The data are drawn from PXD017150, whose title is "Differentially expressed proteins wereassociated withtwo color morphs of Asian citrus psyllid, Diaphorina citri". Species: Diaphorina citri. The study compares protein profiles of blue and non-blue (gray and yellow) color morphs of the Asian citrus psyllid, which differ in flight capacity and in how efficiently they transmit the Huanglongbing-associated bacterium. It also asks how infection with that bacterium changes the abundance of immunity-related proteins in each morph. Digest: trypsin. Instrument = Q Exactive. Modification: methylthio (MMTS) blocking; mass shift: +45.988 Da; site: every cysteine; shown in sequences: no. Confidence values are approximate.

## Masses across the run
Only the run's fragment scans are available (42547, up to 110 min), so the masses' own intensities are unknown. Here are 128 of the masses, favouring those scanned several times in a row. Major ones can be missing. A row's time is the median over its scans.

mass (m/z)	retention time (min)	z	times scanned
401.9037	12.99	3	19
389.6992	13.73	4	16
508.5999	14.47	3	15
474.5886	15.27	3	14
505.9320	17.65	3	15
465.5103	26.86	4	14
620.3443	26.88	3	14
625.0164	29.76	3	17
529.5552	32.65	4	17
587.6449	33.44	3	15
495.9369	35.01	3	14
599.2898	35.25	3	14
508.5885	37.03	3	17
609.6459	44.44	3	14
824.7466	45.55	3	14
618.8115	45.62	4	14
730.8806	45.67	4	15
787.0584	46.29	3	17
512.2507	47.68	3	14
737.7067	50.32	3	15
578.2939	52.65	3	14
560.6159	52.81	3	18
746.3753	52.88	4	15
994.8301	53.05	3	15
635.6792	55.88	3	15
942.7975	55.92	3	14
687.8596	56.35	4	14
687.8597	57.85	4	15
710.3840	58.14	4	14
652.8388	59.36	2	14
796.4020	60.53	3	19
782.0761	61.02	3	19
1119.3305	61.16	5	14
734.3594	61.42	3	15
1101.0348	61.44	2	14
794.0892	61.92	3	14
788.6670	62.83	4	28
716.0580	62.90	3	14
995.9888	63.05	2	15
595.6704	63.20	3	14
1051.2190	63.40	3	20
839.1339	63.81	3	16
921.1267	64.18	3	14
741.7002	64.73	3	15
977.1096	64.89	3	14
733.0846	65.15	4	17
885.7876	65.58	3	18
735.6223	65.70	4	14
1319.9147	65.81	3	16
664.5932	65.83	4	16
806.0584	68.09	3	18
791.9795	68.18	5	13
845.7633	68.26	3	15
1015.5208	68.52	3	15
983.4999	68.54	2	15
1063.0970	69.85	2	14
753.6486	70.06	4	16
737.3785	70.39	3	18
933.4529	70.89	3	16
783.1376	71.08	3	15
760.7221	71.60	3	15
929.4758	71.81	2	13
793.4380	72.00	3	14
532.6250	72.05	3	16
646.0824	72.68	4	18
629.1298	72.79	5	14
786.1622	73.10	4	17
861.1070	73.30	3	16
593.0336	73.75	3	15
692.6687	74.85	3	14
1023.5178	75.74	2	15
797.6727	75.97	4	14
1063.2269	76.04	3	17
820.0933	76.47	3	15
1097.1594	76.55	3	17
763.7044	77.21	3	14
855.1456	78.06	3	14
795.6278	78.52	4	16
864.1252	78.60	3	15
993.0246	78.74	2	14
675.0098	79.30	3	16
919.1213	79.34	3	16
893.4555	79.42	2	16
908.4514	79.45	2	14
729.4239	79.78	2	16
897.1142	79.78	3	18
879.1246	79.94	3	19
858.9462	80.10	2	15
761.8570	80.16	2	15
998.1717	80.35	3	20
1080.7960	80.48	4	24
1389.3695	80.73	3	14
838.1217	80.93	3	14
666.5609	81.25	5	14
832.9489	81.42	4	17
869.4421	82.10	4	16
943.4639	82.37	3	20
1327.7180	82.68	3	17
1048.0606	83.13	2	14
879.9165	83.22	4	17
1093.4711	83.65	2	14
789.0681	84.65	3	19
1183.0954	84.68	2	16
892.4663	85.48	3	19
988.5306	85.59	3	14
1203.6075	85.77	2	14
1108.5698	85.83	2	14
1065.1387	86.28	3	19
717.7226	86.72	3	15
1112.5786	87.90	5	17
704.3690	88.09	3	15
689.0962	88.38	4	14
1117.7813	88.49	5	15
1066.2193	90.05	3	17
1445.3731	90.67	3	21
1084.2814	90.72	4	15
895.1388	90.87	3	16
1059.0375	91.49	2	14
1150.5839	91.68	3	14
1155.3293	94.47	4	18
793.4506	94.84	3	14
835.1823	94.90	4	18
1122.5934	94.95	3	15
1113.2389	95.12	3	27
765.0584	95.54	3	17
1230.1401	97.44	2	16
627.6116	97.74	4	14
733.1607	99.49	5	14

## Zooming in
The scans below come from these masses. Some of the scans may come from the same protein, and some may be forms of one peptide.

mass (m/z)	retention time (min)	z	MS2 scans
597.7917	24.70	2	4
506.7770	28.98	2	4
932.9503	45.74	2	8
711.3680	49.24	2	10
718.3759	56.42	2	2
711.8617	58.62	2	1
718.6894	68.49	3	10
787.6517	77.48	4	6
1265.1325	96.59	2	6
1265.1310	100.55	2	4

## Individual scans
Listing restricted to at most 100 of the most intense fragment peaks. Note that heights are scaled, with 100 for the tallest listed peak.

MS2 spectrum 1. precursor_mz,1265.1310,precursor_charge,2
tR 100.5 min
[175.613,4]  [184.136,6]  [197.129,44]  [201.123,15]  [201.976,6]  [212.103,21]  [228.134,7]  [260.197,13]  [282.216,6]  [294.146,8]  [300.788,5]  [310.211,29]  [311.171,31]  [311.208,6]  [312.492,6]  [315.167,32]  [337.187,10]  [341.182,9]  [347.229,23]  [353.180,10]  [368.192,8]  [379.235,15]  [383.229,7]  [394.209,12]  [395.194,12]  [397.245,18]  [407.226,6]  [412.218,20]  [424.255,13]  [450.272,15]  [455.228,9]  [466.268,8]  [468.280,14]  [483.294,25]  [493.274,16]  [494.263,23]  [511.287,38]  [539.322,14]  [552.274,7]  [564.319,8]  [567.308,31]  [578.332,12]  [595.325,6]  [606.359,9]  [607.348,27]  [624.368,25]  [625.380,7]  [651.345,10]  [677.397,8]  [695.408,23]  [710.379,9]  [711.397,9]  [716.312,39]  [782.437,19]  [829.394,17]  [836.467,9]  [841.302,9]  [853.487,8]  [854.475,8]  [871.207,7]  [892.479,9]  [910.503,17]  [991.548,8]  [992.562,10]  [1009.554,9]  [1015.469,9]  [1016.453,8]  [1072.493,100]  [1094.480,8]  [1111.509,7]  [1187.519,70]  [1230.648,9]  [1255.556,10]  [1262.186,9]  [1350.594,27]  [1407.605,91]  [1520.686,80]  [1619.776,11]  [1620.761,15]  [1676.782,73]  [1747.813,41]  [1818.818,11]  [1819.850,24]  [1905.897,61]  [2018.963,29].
Proposed sequence: SLNPVISAAGVLGYN(deam)GWLCGYSLK, 0.99
Source protein: Voltage-dependent anion-selective channel-like (LOC103520845, A0A1S4EPN2)
Peak labels:
260.197 y2
347.229 y3
567.308 y5
716.312 y6
829.394 y7
1015.469 y8
1072.493 y9
1187.519 y10
1350.594 y11
1407.605 y12
1520.686 y13
1619.776 y14
1676.782 y15
1747.813 y16
1905.897 y18
2018.963 y19
201.123 b2
315.167 b3
412.218 b4
511.287 b5
624.368 b6
711.397 b7
782.437 b8
853.487 b9
910.503 b10
1009.554 b11
394.209 b4-18
395.194 b4-17
493.274 b5-18
494.263 b5-17
606.359 b6-18
607.348 b6-17
892.479 b10-18
991.548 b11-18
483.294 a5
197.129 internal PV
212.103 internal NP
228.134 internal LN
310.211 internal PVI
311.171 internal NPV
397.245 internal PVIS
424.255 internal LNPV
468.280 internal PVISA

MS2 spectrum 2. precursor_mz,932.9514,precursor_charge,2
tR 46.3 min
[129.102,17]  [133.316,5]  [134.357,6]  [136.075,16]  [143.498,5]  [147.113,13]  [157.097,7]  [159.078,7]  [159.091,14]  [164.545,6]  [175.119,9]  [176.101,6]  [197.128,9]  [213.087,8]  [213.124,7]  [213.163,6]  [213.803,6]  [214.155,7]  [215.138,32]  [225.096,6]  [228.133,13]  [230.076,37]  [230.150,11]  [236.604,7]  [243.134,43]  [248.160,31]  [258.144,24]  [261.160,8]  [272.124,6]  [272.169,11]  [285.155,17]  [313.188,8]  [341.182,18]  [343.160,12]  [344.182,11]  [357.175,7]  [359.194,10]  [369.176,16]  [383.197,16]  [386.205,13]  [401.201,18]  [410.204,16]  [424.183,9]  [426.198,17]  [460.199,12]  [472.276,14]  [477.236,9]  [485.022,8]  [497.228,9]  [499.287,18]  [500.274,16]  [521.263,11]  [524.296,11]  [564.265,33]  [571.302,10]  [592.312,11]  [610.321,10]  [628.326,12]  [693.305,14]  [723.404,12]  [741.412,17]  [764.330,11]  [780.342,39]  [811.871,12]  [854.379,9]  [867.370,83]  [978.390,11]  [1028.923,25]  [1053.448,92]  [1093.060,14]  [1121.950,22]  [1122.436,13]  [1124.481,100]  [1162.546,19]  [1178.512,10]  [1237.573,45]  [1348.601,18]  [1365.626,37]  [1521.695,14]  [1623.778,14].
Proposed sequence: LETGVQLAWSSESNDTK, 0.99
Source protein: Voltage-dependent anion-selective channel-like (LOC103520845, A0A1S4EPN2)
Peak labels:
147.113 y1
248.160 y2
477.236 y4
564.265 y5
693.305 y6
780.342 y7
867.370 y8
1053.448 y9
1124.481 y10
1237.573 y11
1365.626 y12
1521.695 y14
811.871 y15(2+)
243.134 b2
344.182 b3
401.201 b4
500.274 b5
628.326 b6
741.412 b7
129.102 y1-18
230.150 y2-18
460.199 y4-17
1348.601 y12-17
383.197 b4-18
610.321 b6-18
723.404 b7-18
215.138 a2
472.276 a5
157.097 internal GV
159.078 internal TG
228.133 internal VQ
230.076 internal ND
258.144 internal TGV
285.155 internal GVQ
313.188 internal QLA
386.205 internal TGVQ
159.091 imm. W

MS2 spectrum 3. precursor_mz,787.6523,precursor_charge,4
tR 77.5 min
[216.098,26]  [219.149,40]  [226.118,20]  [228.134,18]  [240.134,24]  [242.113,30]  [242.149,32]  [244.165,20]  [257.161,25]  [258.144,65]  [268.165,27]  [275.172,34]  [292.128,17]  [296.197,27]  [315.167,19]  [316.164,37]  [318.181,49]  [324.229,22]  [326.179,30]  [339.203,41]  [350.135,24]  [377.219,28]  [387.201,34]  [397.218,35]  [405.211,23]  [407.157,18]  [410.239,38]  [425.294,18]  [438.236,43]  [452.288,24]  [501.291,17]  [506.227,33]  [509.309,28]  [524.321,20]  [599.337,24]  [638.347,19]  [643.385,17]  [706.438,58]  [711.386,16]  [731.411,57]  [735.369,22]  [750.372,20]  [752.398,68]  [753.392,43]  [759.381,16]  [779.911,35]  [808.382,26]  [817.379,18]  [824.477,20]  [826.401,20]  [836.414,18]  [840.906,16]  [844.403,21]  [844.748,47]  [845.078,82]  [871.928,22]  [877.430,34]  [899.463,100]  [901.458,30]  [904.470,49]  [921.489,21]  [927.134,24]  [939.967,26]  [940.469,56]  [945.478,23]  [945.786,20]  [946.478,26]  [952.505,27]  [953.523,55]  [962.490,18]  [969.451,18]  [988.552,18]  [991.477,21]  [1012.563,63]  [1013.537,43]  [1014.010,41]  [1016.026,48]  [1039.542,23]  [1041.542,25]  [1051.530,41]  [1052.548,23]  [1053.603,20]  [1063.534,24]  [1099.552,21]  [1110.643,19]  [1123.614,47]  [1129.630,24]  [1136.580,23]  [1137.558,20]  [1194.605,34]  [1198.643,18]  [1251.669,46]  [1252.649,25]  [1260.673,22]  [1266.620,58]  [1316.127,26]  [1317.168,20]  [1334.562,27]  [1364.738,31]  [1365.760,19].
Proposed sequence: LSLGFVGSDFVFHTNVDDGKLFGGTVYQK, 0.90
Source protein: Voltage-dependent anion-selective channel-like (LOC103520845, A0A1S4EPN2)
Peak labels:
275.172 y2
438.236 y3
638.347 y5
752.398 y7
899.463 y8
1012.563 y9
599.337 y11(2+)
939.967 y17(2+)
1136.580 y20(2+)
844.403 y23(3+)
877.430 y24(3+)
945.478 y26(3+)
759.381 y28(4+)
750.372 b21(3+)
257.161 y2-18
258.144 y2-17
735.369 y7-17
1123.614 y10-17
296.197 b3-18
216.098 internal GGT
315.167 internal TNV
318.181 internal LGF
350.135 internal SDF
407.157 internal GSDF
940.469 y17(2+) isotope

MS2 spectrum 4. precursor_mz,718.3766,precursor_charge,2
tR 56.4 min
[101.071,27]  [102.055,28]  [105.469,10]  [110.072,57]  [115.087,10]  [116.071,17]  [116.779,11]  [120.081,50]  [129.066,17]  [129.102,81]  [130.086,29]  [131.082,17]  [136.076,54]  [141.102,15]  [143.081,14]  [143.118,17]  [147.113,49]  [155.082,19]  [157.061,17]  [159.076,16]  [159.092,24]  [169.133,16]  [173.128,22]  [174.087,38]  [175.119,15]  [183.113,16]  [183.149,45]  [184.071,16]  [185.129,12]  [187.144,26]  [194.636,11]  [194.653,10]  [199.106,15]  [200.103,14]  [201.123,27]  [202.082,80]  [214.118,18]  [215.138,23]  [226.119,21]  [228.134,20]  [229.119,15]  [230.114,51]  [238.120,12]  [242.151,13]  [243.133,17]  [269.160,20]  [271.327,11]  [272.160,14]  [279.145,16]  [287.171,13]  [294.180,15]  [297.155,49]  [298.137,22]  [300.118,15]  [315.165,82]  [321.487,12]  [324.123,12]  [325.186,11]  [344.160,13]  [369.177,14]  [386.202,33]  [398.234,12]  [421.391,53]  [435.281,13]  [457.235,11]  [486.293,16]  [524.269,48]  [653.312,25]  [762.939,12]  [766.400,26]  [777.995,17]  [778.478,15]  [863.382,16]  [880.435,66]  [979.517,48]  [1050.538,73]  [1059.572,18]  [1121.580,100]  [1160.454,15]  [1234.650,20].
Proposed sequence: NSLAAVNLESE(me)FK, 0.85
Source protein: Voltage-dependent anion-selective channel-like (LOC103520845, A0A1S4EPN2)
Peak labels:
147.113 y1
294.180 y2
524.269 y4
653.312 y5
766.400 y6
880.435 y7
979.517 y8
1050.538 y9
1121.580 y10
1234.650 y11
202.082 b2
315.165 b3
386.202 b4
457.235 b5
129.102 y1-18
130.086 y1-17
184.071 b2-18
297.155 b3-18
298.137 b3-17
369.177 b4-17
174.087 a2
287.171 a3
115.087 internal AA-28
143.081 internal AA
173.128 internal SL-28
183.113 internal SL-18
185.129 internal LA
201.123 internal SL
214.118 internal VN
215.138 internal LE-28
228.134 internal NL
242.151 internal AAV
243.133 internal LE
272.160 internal SLA
102.055 imm. E
120.081 imm. F

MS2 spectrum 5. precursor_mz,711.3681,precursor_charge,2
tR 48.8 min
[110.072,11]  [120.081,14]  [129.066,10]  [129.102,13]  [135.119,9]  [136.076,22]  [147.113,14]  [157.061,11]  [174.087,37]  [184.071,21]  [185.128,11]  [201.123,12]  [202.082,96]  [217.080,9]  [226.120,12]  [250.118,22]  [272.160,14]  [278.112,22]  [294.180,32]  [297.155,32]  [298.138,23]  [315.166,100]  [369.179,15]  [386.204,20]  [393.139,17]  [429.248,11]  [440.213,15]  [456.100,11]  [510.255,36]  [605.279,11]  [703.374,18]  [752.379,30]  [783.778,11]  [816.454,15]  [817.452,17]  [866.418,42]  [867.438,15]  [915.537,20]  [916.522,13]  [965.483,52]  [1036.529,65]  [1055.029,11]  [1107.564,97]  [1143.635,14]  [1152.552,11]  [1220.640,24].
Compared with scan 4, the neutral mass is about 14.02 Da lighter. The peaks in common include that scan's b2, b3, b4, y1 and y2. Moved by the same mass: that scan's y4 to 510.255, y6 to 752.379, y7 to 866.418, y8 to 965.483, y9 to 1036.529.
Proposed sequence: NSLAAVNLESEFK, 0.99
Source protein: Voltage-dependent anion-selective channel-like (LOC103520845, A0A1S4EPN2)
Peak labels:
147.113 y1
294.180 y2
510.255 y4
752.379 y6
866.418 y7
965.483 y8
1036.529 y9
1107.564 y10
1220.640 y11
202.082 b2
315.166 b3
386.204 b4
129.102 y1-18
184.071 b2-18
297.155 b3-18
298.138 b3-17
369.179 b4-17
440.213 b5-17
174.087 a2
185.128 internal LA
201.123 internal SL
217.080 internal ES
272.160 internal SLA
120.081 imm. F

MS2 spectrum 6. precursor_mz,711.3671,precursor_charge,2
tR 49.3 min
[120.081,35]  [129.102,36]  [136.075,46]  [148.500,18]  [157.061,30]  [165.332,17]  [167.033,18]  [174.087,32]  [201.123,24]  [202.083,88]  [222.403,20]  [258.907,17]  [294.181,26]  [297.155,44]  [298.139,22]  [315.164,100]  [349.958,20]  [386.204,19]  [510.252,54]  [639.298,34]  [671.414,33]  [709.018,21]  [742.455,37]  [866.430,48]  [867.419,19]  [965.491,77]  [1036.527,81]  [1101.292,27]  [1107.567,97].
The same precursor as scan 5. Recurring here: scan 5's b3, b4, y2, y4, y7, y8, y9 and y10.
Proposed sequence: NSLAAVNLESEFK, 0.99
Source protein: Voltage-dependent anion-selective channel-like (LOC103520845, A0A1S4EPN2)
Peak labels:
294.181 y2
510.252 y4
639.298 y5
866.430 y7
965.491 y8
1036.527 y9
1107.567 y10
202.083 b2
315.164 b3
386.204 b4
129.102 y1-18
297.155 b3-18
298.139 b3-17
174.087 a2
201.123 internal SL
120.081 imm. F

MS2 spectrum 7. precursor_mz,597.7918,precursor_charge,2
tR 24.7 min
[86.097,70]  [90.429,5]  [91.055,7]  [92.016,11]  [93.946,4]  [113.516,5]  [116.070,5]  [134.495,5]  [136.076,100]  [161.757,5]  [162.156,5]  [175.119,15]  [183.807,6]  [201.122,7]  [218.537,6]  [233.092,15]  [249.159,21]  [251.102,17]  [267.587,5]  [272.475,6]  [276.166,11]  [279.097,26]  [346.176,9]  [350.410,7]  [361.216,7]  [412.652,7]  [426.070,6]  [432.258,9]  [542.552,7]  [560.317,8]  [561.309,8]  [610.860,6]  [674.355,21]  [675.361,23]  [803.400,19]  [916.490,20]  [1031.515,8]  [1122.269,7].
Proposed sequence: YDLENQASVR, 0.99
Source protein: Voltage-dependent anion-selective channel-like (LOC103520845, A0A1S4EPN2)
Peak labels:
175.119 y1
361.216 y3
432.258 y4
560.317 y5
674.355 y6
803.400 y7
916.490 y8
1031.515 y9
279.097 b2
251.102 a2
86.097 imm. L/I
136.076 imm. Y

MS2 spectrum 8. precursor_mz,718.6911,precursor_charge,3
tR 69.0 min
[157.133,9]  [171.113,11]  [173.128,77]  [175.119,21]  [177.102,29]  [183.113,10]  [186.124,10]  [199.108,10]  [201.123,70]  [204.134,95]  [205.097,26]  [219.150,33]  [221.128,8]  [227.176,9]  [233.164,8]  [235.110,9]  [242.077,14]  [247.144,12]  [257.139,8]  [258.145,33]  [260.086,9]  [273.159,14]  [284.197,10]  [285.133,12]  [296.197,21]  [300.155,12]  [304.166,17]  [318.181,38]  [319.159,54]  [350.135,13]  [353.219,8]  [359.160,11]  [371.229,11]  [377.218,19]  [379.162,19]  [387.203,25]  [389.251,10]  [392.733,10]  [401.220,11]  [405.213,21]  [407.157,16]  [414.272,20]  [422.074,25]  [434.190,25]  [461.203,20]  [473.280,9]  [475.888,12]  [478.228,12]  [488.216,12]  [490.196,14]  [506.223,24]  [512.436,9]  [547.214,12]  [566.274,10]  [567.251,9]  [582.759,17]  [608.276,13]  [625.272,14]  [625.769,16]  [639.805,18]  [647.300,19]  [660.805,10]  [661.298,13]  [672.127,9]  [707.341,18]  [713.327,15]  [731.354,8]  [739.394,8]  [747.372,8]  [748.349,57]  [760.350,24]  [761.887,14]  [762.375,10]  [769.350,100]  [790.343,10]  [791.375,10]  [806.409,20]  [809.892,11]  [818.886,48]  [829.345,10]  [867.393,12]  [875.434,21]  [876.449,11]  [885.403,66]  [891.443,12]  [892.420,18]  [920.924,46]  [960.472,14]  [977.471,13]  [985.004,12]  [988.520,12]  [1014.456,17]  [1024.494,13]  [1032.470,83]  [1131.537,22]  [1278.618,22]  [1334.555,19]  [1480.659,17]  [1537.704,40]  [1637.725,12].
Proposed sequence: LSLGFVGSDFVFHTNVDDGK, 0.99
Source protein: Voltage-dependent anion-selective channel-like (LOC103520845, A0A1S4EPN2)
Peak labels:
204.134 y2
319.159 y3
434.190 y4
647.300 y6
748.349 y7
885.403 y8
1032.470 y9
1131.537 y10
566.274 y10(2+)
1278.618 y11
639.805 y11(2+)
1480.659 y13
1537.704 y14
769.350 y14(2+)
818.886 y15(2+)
892.420 y16(2+)
920.924 y17(2+)
977.471 y18(2+)
201.123 b2
371.229 b4
876.449 b9
186.124 y2-18
867.393 y8-18
1014.456 y9-18
760.350 y14-18(2+)
809.892 y15-18(2+)
183.113 b2-18
296.197 b3-18
353.219 b4-18
173.128 a2
171.113 internal LG
177.102 internal GF-28
205.097 internal GF
219.150 internal FV-28
242.077 internal GSD-18
247.144 internal FV
257.139 internal FH-28
258.145 internal SLG
260.086 internal GSD
285.133 internal FH
304.166 internal GFV
318.181 internal LGF
350.135 internal SDF
405.213 internal SLGF
407.157 internal GSDF

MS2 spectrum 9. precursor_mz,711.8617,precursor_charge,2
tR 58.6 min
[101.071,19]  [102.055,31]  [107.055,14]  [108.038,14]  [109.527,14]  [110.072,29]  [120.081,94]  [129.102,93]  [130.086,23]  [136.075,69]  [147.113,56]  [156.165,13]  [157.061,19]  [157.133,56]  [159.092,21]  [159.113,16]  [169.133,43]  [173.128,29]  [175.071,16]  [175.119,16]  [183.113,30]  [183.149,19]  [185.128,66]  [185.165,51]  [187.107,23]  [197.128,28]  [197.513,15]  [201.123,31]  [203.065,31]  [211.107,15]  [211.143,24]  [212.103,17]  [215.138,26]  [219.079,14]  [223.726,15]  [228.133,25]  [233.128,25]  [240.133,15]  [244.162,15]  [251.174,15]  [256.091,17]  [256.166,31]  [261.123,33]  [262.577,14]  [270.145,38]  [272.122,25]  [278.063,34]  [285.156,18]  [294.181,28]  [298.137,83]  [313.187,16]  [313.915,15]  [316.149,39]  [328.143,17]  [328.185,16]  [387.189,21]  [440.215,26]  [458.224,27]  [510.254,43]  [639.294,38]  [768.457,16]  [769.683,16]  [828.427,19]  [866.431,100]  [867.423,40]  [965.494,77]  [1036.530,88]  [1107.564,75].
Compared with scan 5, this peptide measures about 0.99 Da heavier. Shared peaks include that scan's y1, y2, y4, y7, y8, y9 and y10. Shifted by that mass: scan 5's b2 to 203.065, b3 to 316.149, b4 to 387.189.
Proposed sequence: N(deam)SLAAVNLESEFK, 0.98
Source protein: Voltage-dependent anion-selective channel-like (LOC103520845, A0A1S4EPN2)
Peak labels:
147.113 y1
294.181 y2
510.254 y4
639.294 y5
866.431 y7
965.494 y8
1036.530 y9
1107.564 y10
203.065 b2
316.149 b3
387.189 b4
458.224 b5
129.102 y1-18
130.086 y1-17
298.137 b3-18
440.215 b5-18
175.071 a2
256.166 internal LAA
285.156 internal AVN
102.055 imm. E
120.081 imm. F

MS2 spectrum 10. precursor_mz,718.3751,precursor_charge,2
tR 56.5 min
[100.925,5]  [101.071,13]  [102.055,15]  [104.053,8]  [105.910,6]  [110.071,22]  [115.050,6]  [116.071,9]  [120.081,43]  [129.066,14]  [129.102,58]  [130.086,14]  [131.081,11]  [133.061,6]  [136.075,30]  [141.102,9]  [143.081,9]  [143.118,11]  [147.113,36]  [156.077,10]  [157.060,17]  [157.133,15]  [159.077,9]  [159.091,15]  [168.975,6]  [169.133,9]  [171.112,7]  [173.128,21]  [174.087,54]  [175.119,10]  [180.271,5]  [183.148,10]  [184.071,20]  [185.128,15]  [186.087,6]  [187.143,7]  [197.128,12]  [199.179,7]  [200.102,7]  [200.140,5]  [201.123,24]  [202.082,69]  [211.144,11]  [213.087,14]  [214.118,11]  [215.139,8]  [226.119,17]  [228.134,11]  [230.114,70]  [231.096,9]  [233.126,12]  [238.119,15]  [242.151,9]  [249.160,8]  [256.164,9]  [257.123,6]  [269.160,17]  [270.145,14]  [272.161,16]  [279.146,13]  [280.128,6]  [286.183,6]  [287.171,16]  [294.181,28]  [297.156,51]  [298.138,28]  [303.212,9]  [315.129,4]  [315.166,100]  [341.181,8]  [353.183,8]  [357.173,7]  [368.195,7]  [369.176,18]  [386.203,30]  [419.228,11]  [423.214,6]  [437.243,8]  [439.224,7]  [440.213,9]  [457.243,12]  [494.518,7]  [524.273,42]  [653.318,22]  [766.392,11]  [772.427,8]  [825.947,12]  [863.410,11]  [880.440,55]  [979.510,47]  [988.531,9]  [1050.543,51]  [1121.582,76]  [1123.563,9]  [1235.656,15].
Same precursor as scan 4 and at about the same time. Recurring here: that scan's y2, y4, y5, y6, y7, y8, y9 and y10.
Proposed sequence: NSLAAVNLESE(me)FK, 0.90
Source protein: Voltage-dependent anion-selective channel-like (LOC103520845, A0A1S4EPN2)
Peak labels:
147.113 y1
294.181 y2
437.243 y3
524.273 y4
653.318 y5
766.392 y6
880.440 y7
979.510 y8
1050.543 y9
1121.582 y10
202.082 b2
315.166 b3
386.203 b4
457.243 b5
129.102 y1-18
130.086 y1-17
419.228 y3-18
863.410 y7-17
184.071 b2-18
297.156 b3-18
298.138 b3-17
368.195 b4-18
369.176 b4-17
439.224 b5-18
440.213 b5-17
174.087 a2
287.171 a3
143.081 internal AA
143.118 internal AV-28
157.133 internal LA-28
171.112 internal AV
173.128 internal SL-28
185.128 internal LA
200.140 internal NL-28
201.123 internal SL
213.087 internal SE(me)-18
214.118 internal VN
228.134 internal NL
231.096 internal SE(me)
242.151 internal AAV
256.164 internal LAA
272.161 internal SLA
102.055 imm. E
120.081 imm. F

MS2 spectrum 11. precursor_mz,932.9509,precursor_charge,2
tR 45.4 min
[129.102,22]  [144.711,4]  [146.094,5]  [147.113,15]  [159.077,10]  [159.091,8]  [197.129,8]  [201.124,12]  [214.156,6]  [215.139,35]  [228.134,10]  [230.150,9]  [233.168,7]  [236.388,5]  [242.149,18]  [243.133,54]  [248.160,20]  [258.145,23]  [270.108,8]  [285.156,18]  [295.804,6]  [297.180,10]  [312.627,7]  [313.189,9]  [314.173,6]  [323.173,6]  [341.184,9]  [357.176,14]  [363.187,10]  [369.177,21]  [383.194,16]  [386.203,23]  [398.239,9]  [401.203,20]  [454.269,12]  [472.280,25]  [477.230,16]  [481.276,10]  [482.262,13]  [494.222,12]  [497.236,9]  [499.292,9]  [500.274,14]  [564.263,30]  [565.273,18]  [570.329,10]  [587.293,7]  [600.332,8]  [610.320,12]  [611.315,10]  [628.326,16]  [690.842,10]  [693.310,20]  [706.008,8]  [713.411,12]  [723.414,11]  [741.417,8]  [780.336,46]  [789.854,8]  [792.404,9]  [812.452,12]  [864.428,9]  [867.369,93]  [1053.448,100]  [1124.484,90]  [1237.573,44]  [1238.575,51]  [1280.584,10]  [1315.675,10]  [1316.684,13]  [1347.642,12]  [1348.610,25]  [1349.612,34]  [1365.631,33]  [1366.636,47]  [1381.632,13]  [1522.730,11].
Same precursor as scan 2. Recurring here: that scan's y5, y6, y7, y8, y9, y10, y11 and y12.
Proposed sequence: LETGVQLAWSSESNDTK, 0.99
Source protein: Voltage-dependent anion-selective channel-like (LOC103520845, A0A1S4EPN2)
Peak labels:
147.113 y1
248.160 y2
363.187 y3
477.230 y4
564.263 y5
693.310 y6
780.336 y7
867.369 y8
1053.448 y9
1124.484 y10
1237.573 y11
1365.631 y12
243.133 b2
401.203 b4
500.274 b5
628.326 b6
741.417 b7
812.452 b8
129.102 y1-18
230.150 y2-18
1348.610 y12-17
383.194 b4-18
482.262 b5-18
610.320 b6-18
215.139 a2
472.280 a5
600.332 a6
159.077 internal TG
214.156 internal QL-28
228.134 internal VQ
242.149 internal QL
258.145 internal TGV
285.156 internal GVQ
313.189 internal QLA
386.203 internal TGVQ
398.239 internal GVQL
159.091 imm. W
1238.575 y11 isotope
1349.612 y12-17 isotope
1366.636 y12 isotope

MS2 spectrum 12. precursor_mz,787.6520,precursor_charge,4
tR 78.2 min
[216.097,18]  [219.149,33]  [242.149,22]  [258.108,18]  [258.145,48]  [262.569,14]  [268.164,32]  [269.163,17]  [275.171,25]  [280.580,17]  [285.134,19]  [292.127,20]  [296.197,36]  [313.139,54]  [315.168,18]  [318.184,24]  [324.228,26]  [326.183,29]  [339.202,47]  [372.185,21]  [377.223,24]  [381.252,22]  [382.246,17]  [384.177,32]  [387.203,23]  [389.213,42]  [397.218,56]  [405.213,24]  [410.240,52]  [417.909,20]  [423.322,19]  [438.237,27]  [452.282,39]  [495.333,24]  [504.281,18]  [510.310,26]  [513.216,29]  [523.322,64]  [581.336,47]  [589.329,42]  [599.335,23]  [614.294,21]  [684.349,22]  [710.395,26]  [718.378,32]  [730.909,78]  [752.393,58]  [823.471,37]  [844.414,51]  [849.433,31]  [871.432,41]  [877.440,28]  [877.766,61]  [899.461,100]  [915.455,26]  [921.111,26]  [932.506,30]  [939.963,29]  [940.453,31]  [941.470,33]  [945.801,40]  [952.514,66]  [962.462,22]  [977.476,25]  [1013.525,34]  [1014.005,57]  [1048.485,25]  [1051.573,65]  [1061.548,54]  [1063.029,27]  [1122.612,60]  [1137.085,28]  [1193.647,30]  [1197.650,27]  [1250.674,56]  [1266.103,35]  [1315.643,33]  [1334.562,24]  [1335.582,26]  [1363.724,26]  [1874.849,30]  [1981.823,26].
The same precursor as scan 3. Recurring here: that scan's y2, y3, y7, y8, y11(2+), y17(2+), y23(3+) and y24(3+).
Proposed sequence: LSLGFVGSDFVFHTNVDDGKLFGGTVYQK, 0.90
Source protein: Voltage-dependent anion-selective channel-like (LOC103520845, A0A1S4EPN2)
Peak labels:
275.171 y2
438.237 y3
752.393 y7
899.461 y8
1197.650 y11
599.335 y11(2+)
871.432 y16(2+)
939.963 y17(2+)
1013.525 y18(2+)
1063.029 y19(2+)
1266.103 y23(2+)
844.414 y23(3+)
1315.643 y24(2+)
877.440 y24(3+)
258.145 y2-17
1122.612 y10-18
296.197 b3-18
216.097 internal GGT
315.168 internal TNV
405.213 internal SLGF
877.766 y24(3+) isotope

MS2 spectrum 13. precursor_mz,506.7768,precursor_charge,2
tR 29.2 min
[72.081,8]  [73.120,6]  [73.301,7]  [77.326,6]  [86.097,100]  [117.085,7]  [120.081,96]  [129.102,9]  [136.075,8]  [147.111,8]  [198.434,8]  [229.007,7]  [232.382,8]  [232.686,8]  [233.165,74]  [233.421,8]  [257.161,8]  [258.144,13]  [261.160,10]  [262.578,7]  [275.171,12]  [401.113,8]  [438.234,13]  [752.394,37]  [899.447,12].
Relative to scan 12, this peptide measures about 2135.04 Da lighter. Shared peaks include that scan's y2, y3 and y7.
Proposed sequence: LFGGTVYQK, 0.99
Source protein: Voltage-dependent anion-selective channel-like (LOC103520845, A0A1S4EPN2)
Peak labels:
147.111 y1
275.171 y2
438.234 y3
752.394 y7
261.160 b2
129.102 y1-18
257.161 y2-18
258.144 y2-17
233.165 a2
72.081 imm. V
86.097 imm. L/I
120.081 imm. F
136.075 imm. Y

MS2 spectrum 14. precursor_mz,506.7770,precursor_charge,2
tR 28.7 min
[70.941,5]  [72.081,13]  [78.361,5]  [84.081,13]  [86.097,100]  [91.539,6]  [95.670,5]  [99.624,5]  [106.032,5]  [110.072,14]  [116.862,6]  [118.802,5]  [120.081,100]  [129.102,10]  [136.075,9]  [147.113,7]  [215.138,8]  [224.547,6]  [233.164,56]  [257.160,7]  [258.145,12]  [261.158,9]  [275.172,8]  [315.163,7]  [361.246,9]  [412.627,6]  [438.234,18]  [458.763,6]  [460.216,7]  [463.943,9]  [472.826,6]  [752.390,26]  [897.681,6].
Same precursor as scan 13 and at about the same time. Shared peaks include that scan's b2, y1, y2, y3 and y7.
Proposed sequence: LFGGTVYQK, 0.95
Source protein: Voltage-dependent anion-selective channel-like (LOC103520845, A0A1S4EPN2)
Peak labels:
147.113 y1
275.172 y2
438.234 y3
752.390 y7
261.158 b2
129.102 y1-18
257.160 y2-18
258.145 y2-17
233.164 a2
315.163 internal GGTV
72.081 imm. V
84.081 imm. K-17
86.097 imm. L/I
120.081 imm. F
136.075 imm. Y

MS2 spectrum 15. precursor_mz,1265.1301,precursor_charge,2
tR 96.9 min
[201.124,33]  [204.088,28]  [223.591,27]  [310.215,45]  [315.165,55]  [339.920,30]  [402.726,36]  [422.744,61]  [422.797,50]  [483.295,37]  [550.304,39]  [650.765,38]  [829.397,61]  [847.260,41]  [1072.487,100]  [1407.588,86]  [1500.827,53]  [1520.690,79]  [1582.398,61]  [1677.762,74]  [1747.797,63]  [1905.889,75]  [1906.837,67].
Same precursor as scan 1, but 4 min earlier. The peaks in common include scan 1's b2, b3, y7, y9, y12, y13, y16 and y18.
Proposed sequence: SLNPVISAAGVLGYN(deam)GWLCGYSLK, 0.85
Source protein: Voltage-dependent anion-selective channel-like (LOC103520845, A0A1S4EPN2)
Peak labels:
829.397 y7
1072.487 y9
1407.588 y12
1520.690 y13
1747.797 y16
1905.889 y18
201.124 b2
315.165 b3
310.215 internal PVI

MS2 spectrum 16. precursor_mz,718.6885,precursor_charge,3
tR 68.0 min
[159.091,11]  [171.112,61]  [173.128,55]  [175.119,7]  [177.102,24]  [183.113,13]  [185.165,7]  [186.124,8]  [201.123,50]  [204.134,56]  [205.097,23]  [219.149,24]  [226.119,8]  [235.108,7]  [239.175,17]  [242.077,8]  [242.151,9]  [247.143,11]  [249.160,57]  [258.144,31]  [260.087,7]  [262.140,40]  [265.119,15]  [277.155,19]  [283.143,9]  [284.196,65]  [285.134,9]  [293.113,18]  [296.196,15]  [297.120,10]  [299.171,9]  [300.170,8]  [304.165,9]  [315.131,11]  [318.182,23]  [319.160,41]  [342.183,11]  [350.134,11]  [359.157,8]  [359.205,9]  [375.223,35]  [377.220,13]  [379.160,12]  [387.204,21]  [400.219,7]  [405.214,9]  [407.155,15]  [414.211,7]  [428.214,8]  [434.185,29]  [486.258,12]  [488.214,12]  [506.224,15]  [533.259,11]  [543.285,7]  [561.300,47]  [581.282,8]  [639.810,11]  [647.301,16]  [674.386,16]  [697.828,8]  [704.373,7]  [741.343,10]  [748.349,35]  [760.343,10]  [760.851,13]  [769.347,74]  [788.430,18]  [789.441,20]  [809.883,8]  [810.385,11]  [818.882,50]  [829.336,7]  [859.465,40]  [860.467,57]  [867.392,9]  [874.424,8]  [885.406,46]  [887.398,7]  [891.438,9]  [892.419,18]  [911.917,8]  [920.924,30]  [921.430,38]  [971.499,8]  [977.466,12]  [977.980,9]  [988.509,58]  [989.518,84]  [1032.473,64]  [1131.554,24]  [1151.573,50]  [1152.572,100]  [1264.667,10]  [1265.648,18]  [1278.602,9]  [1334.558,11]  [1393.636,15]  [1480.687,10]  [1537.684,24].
The same precursor as scan 8. Shared peaks include scan 8's y11(2+), y13, y14, y14(2+), y15(2+), y16(2+), y17(2+) and y18(2+).
Proposed sequence: LSLGFVGSDFVFHTNVDDGK, 0.99
Source protein: Voltage-dependent anion-selective channel-like (LOC103520845, A0A1S4EPN2)
Peak labels:
204.134 y2
319.160 y3
434.185 y4
533.259 y5
647.301 y6
748.349 y7
885.406 y8
1032.473 y9
1131.554 y10
1278.602 y11
639.810 y11(2+)
1393.636 y12
1480.687 y13
1537.684 y14
769.347 y14(2+)
818.882 y15(2+)
892.419 y16(2+)
920.924 y17(2+)
977.466 y18(2+)
201.123 b2
674.386 b7
186.124 y2-18
867.392 y8-18
760.343 y14-18(2+)
809.883 y15-18(2+)
911.917 y17-18(2+)
183.113 b2-18
296.196 b3-18
173.128 a2
242.077 internal GSD-18
258.144 internal SLG
260.087 internal GSD
304.165 internal GFV
318.182 internal LGF
350.134 internal SDF
359.157 internal VGSD
405.214 internal SLGF
407.155 internal GSDF
760.851 y14-18(2+) isotope
810.385 y15-18(2+) isotope
921.430 y17(2+) isotope
Probably mixed in: GLLYEANLWLDK (2+), giving b2 171.112, y2 262.140, b3 284.196, y3 375.223, y4 561.300, y6 788.430, y7 859.465, y8 988.509, y9 1151.573

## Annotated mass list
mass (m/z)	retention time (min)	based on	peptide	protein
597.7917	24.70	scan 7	YDLENQASVR	Voltage-dependent anion-selective channel-like (A0A1S4EPN2)
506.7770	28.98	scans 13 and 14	LFGGTVYQK	Voltage-dependent anion-selective channel-like (A0A1S4EPN2)
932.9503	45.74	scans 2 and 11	LETGVQLAWSSESNDTK	Voltage-dependent anion-selective channel-like (A0A1S4EPN2)
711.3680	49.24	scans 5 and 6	NSLAAVNLESEFK	Voltage-dependent anion-selective channel-like (A0A1S4EPN2)
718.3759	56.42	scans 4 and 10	NSLAAVNLESE(me)FK	Voltage-dependent anion-selective channel-like (A0A1S4EPN2)
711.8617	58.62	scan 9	N(deam)SLAAVNLESEFK	Voltage-dependent anion-selective channel-like (A0A1S4EPN2)
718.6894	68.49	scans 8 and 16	LSLGFVGSDFVFHTNVDDGK	Voltage-dependent anion-selective channel-like (A0A1S4EPN2)
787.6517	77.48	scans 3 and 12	LSLGFVGSDFVFHTNVDDGKLFGGTVYQK	Voltage-dependent anion-selective channel-like (A0A1S4EPN2)
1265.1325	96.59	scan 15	SLNPVISAAGVLGYN(deam)GWLCGYSLK	Voltage-dependent anion-selective channel-like (A0A1S4EPN2)
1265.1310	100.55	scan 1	SLNPVISAAGVLGYN(deam)GWLCGYSLK	Voltage-dependent anion-selective channel-like (A0A1S4EPN2)

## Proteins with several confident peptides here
- Scans 1, 2, 3, 4, 5, 6, 7, 8, 9, 10, 11, 12, 13, 14, 15 and 16: 7 peptides of Voltage-dependent anion-selective channel-like (LOC103520845, A0A1S4EPN2). These scans cover residues 118-154, 167-195, 200-216 and 223-232 of its 265 residues.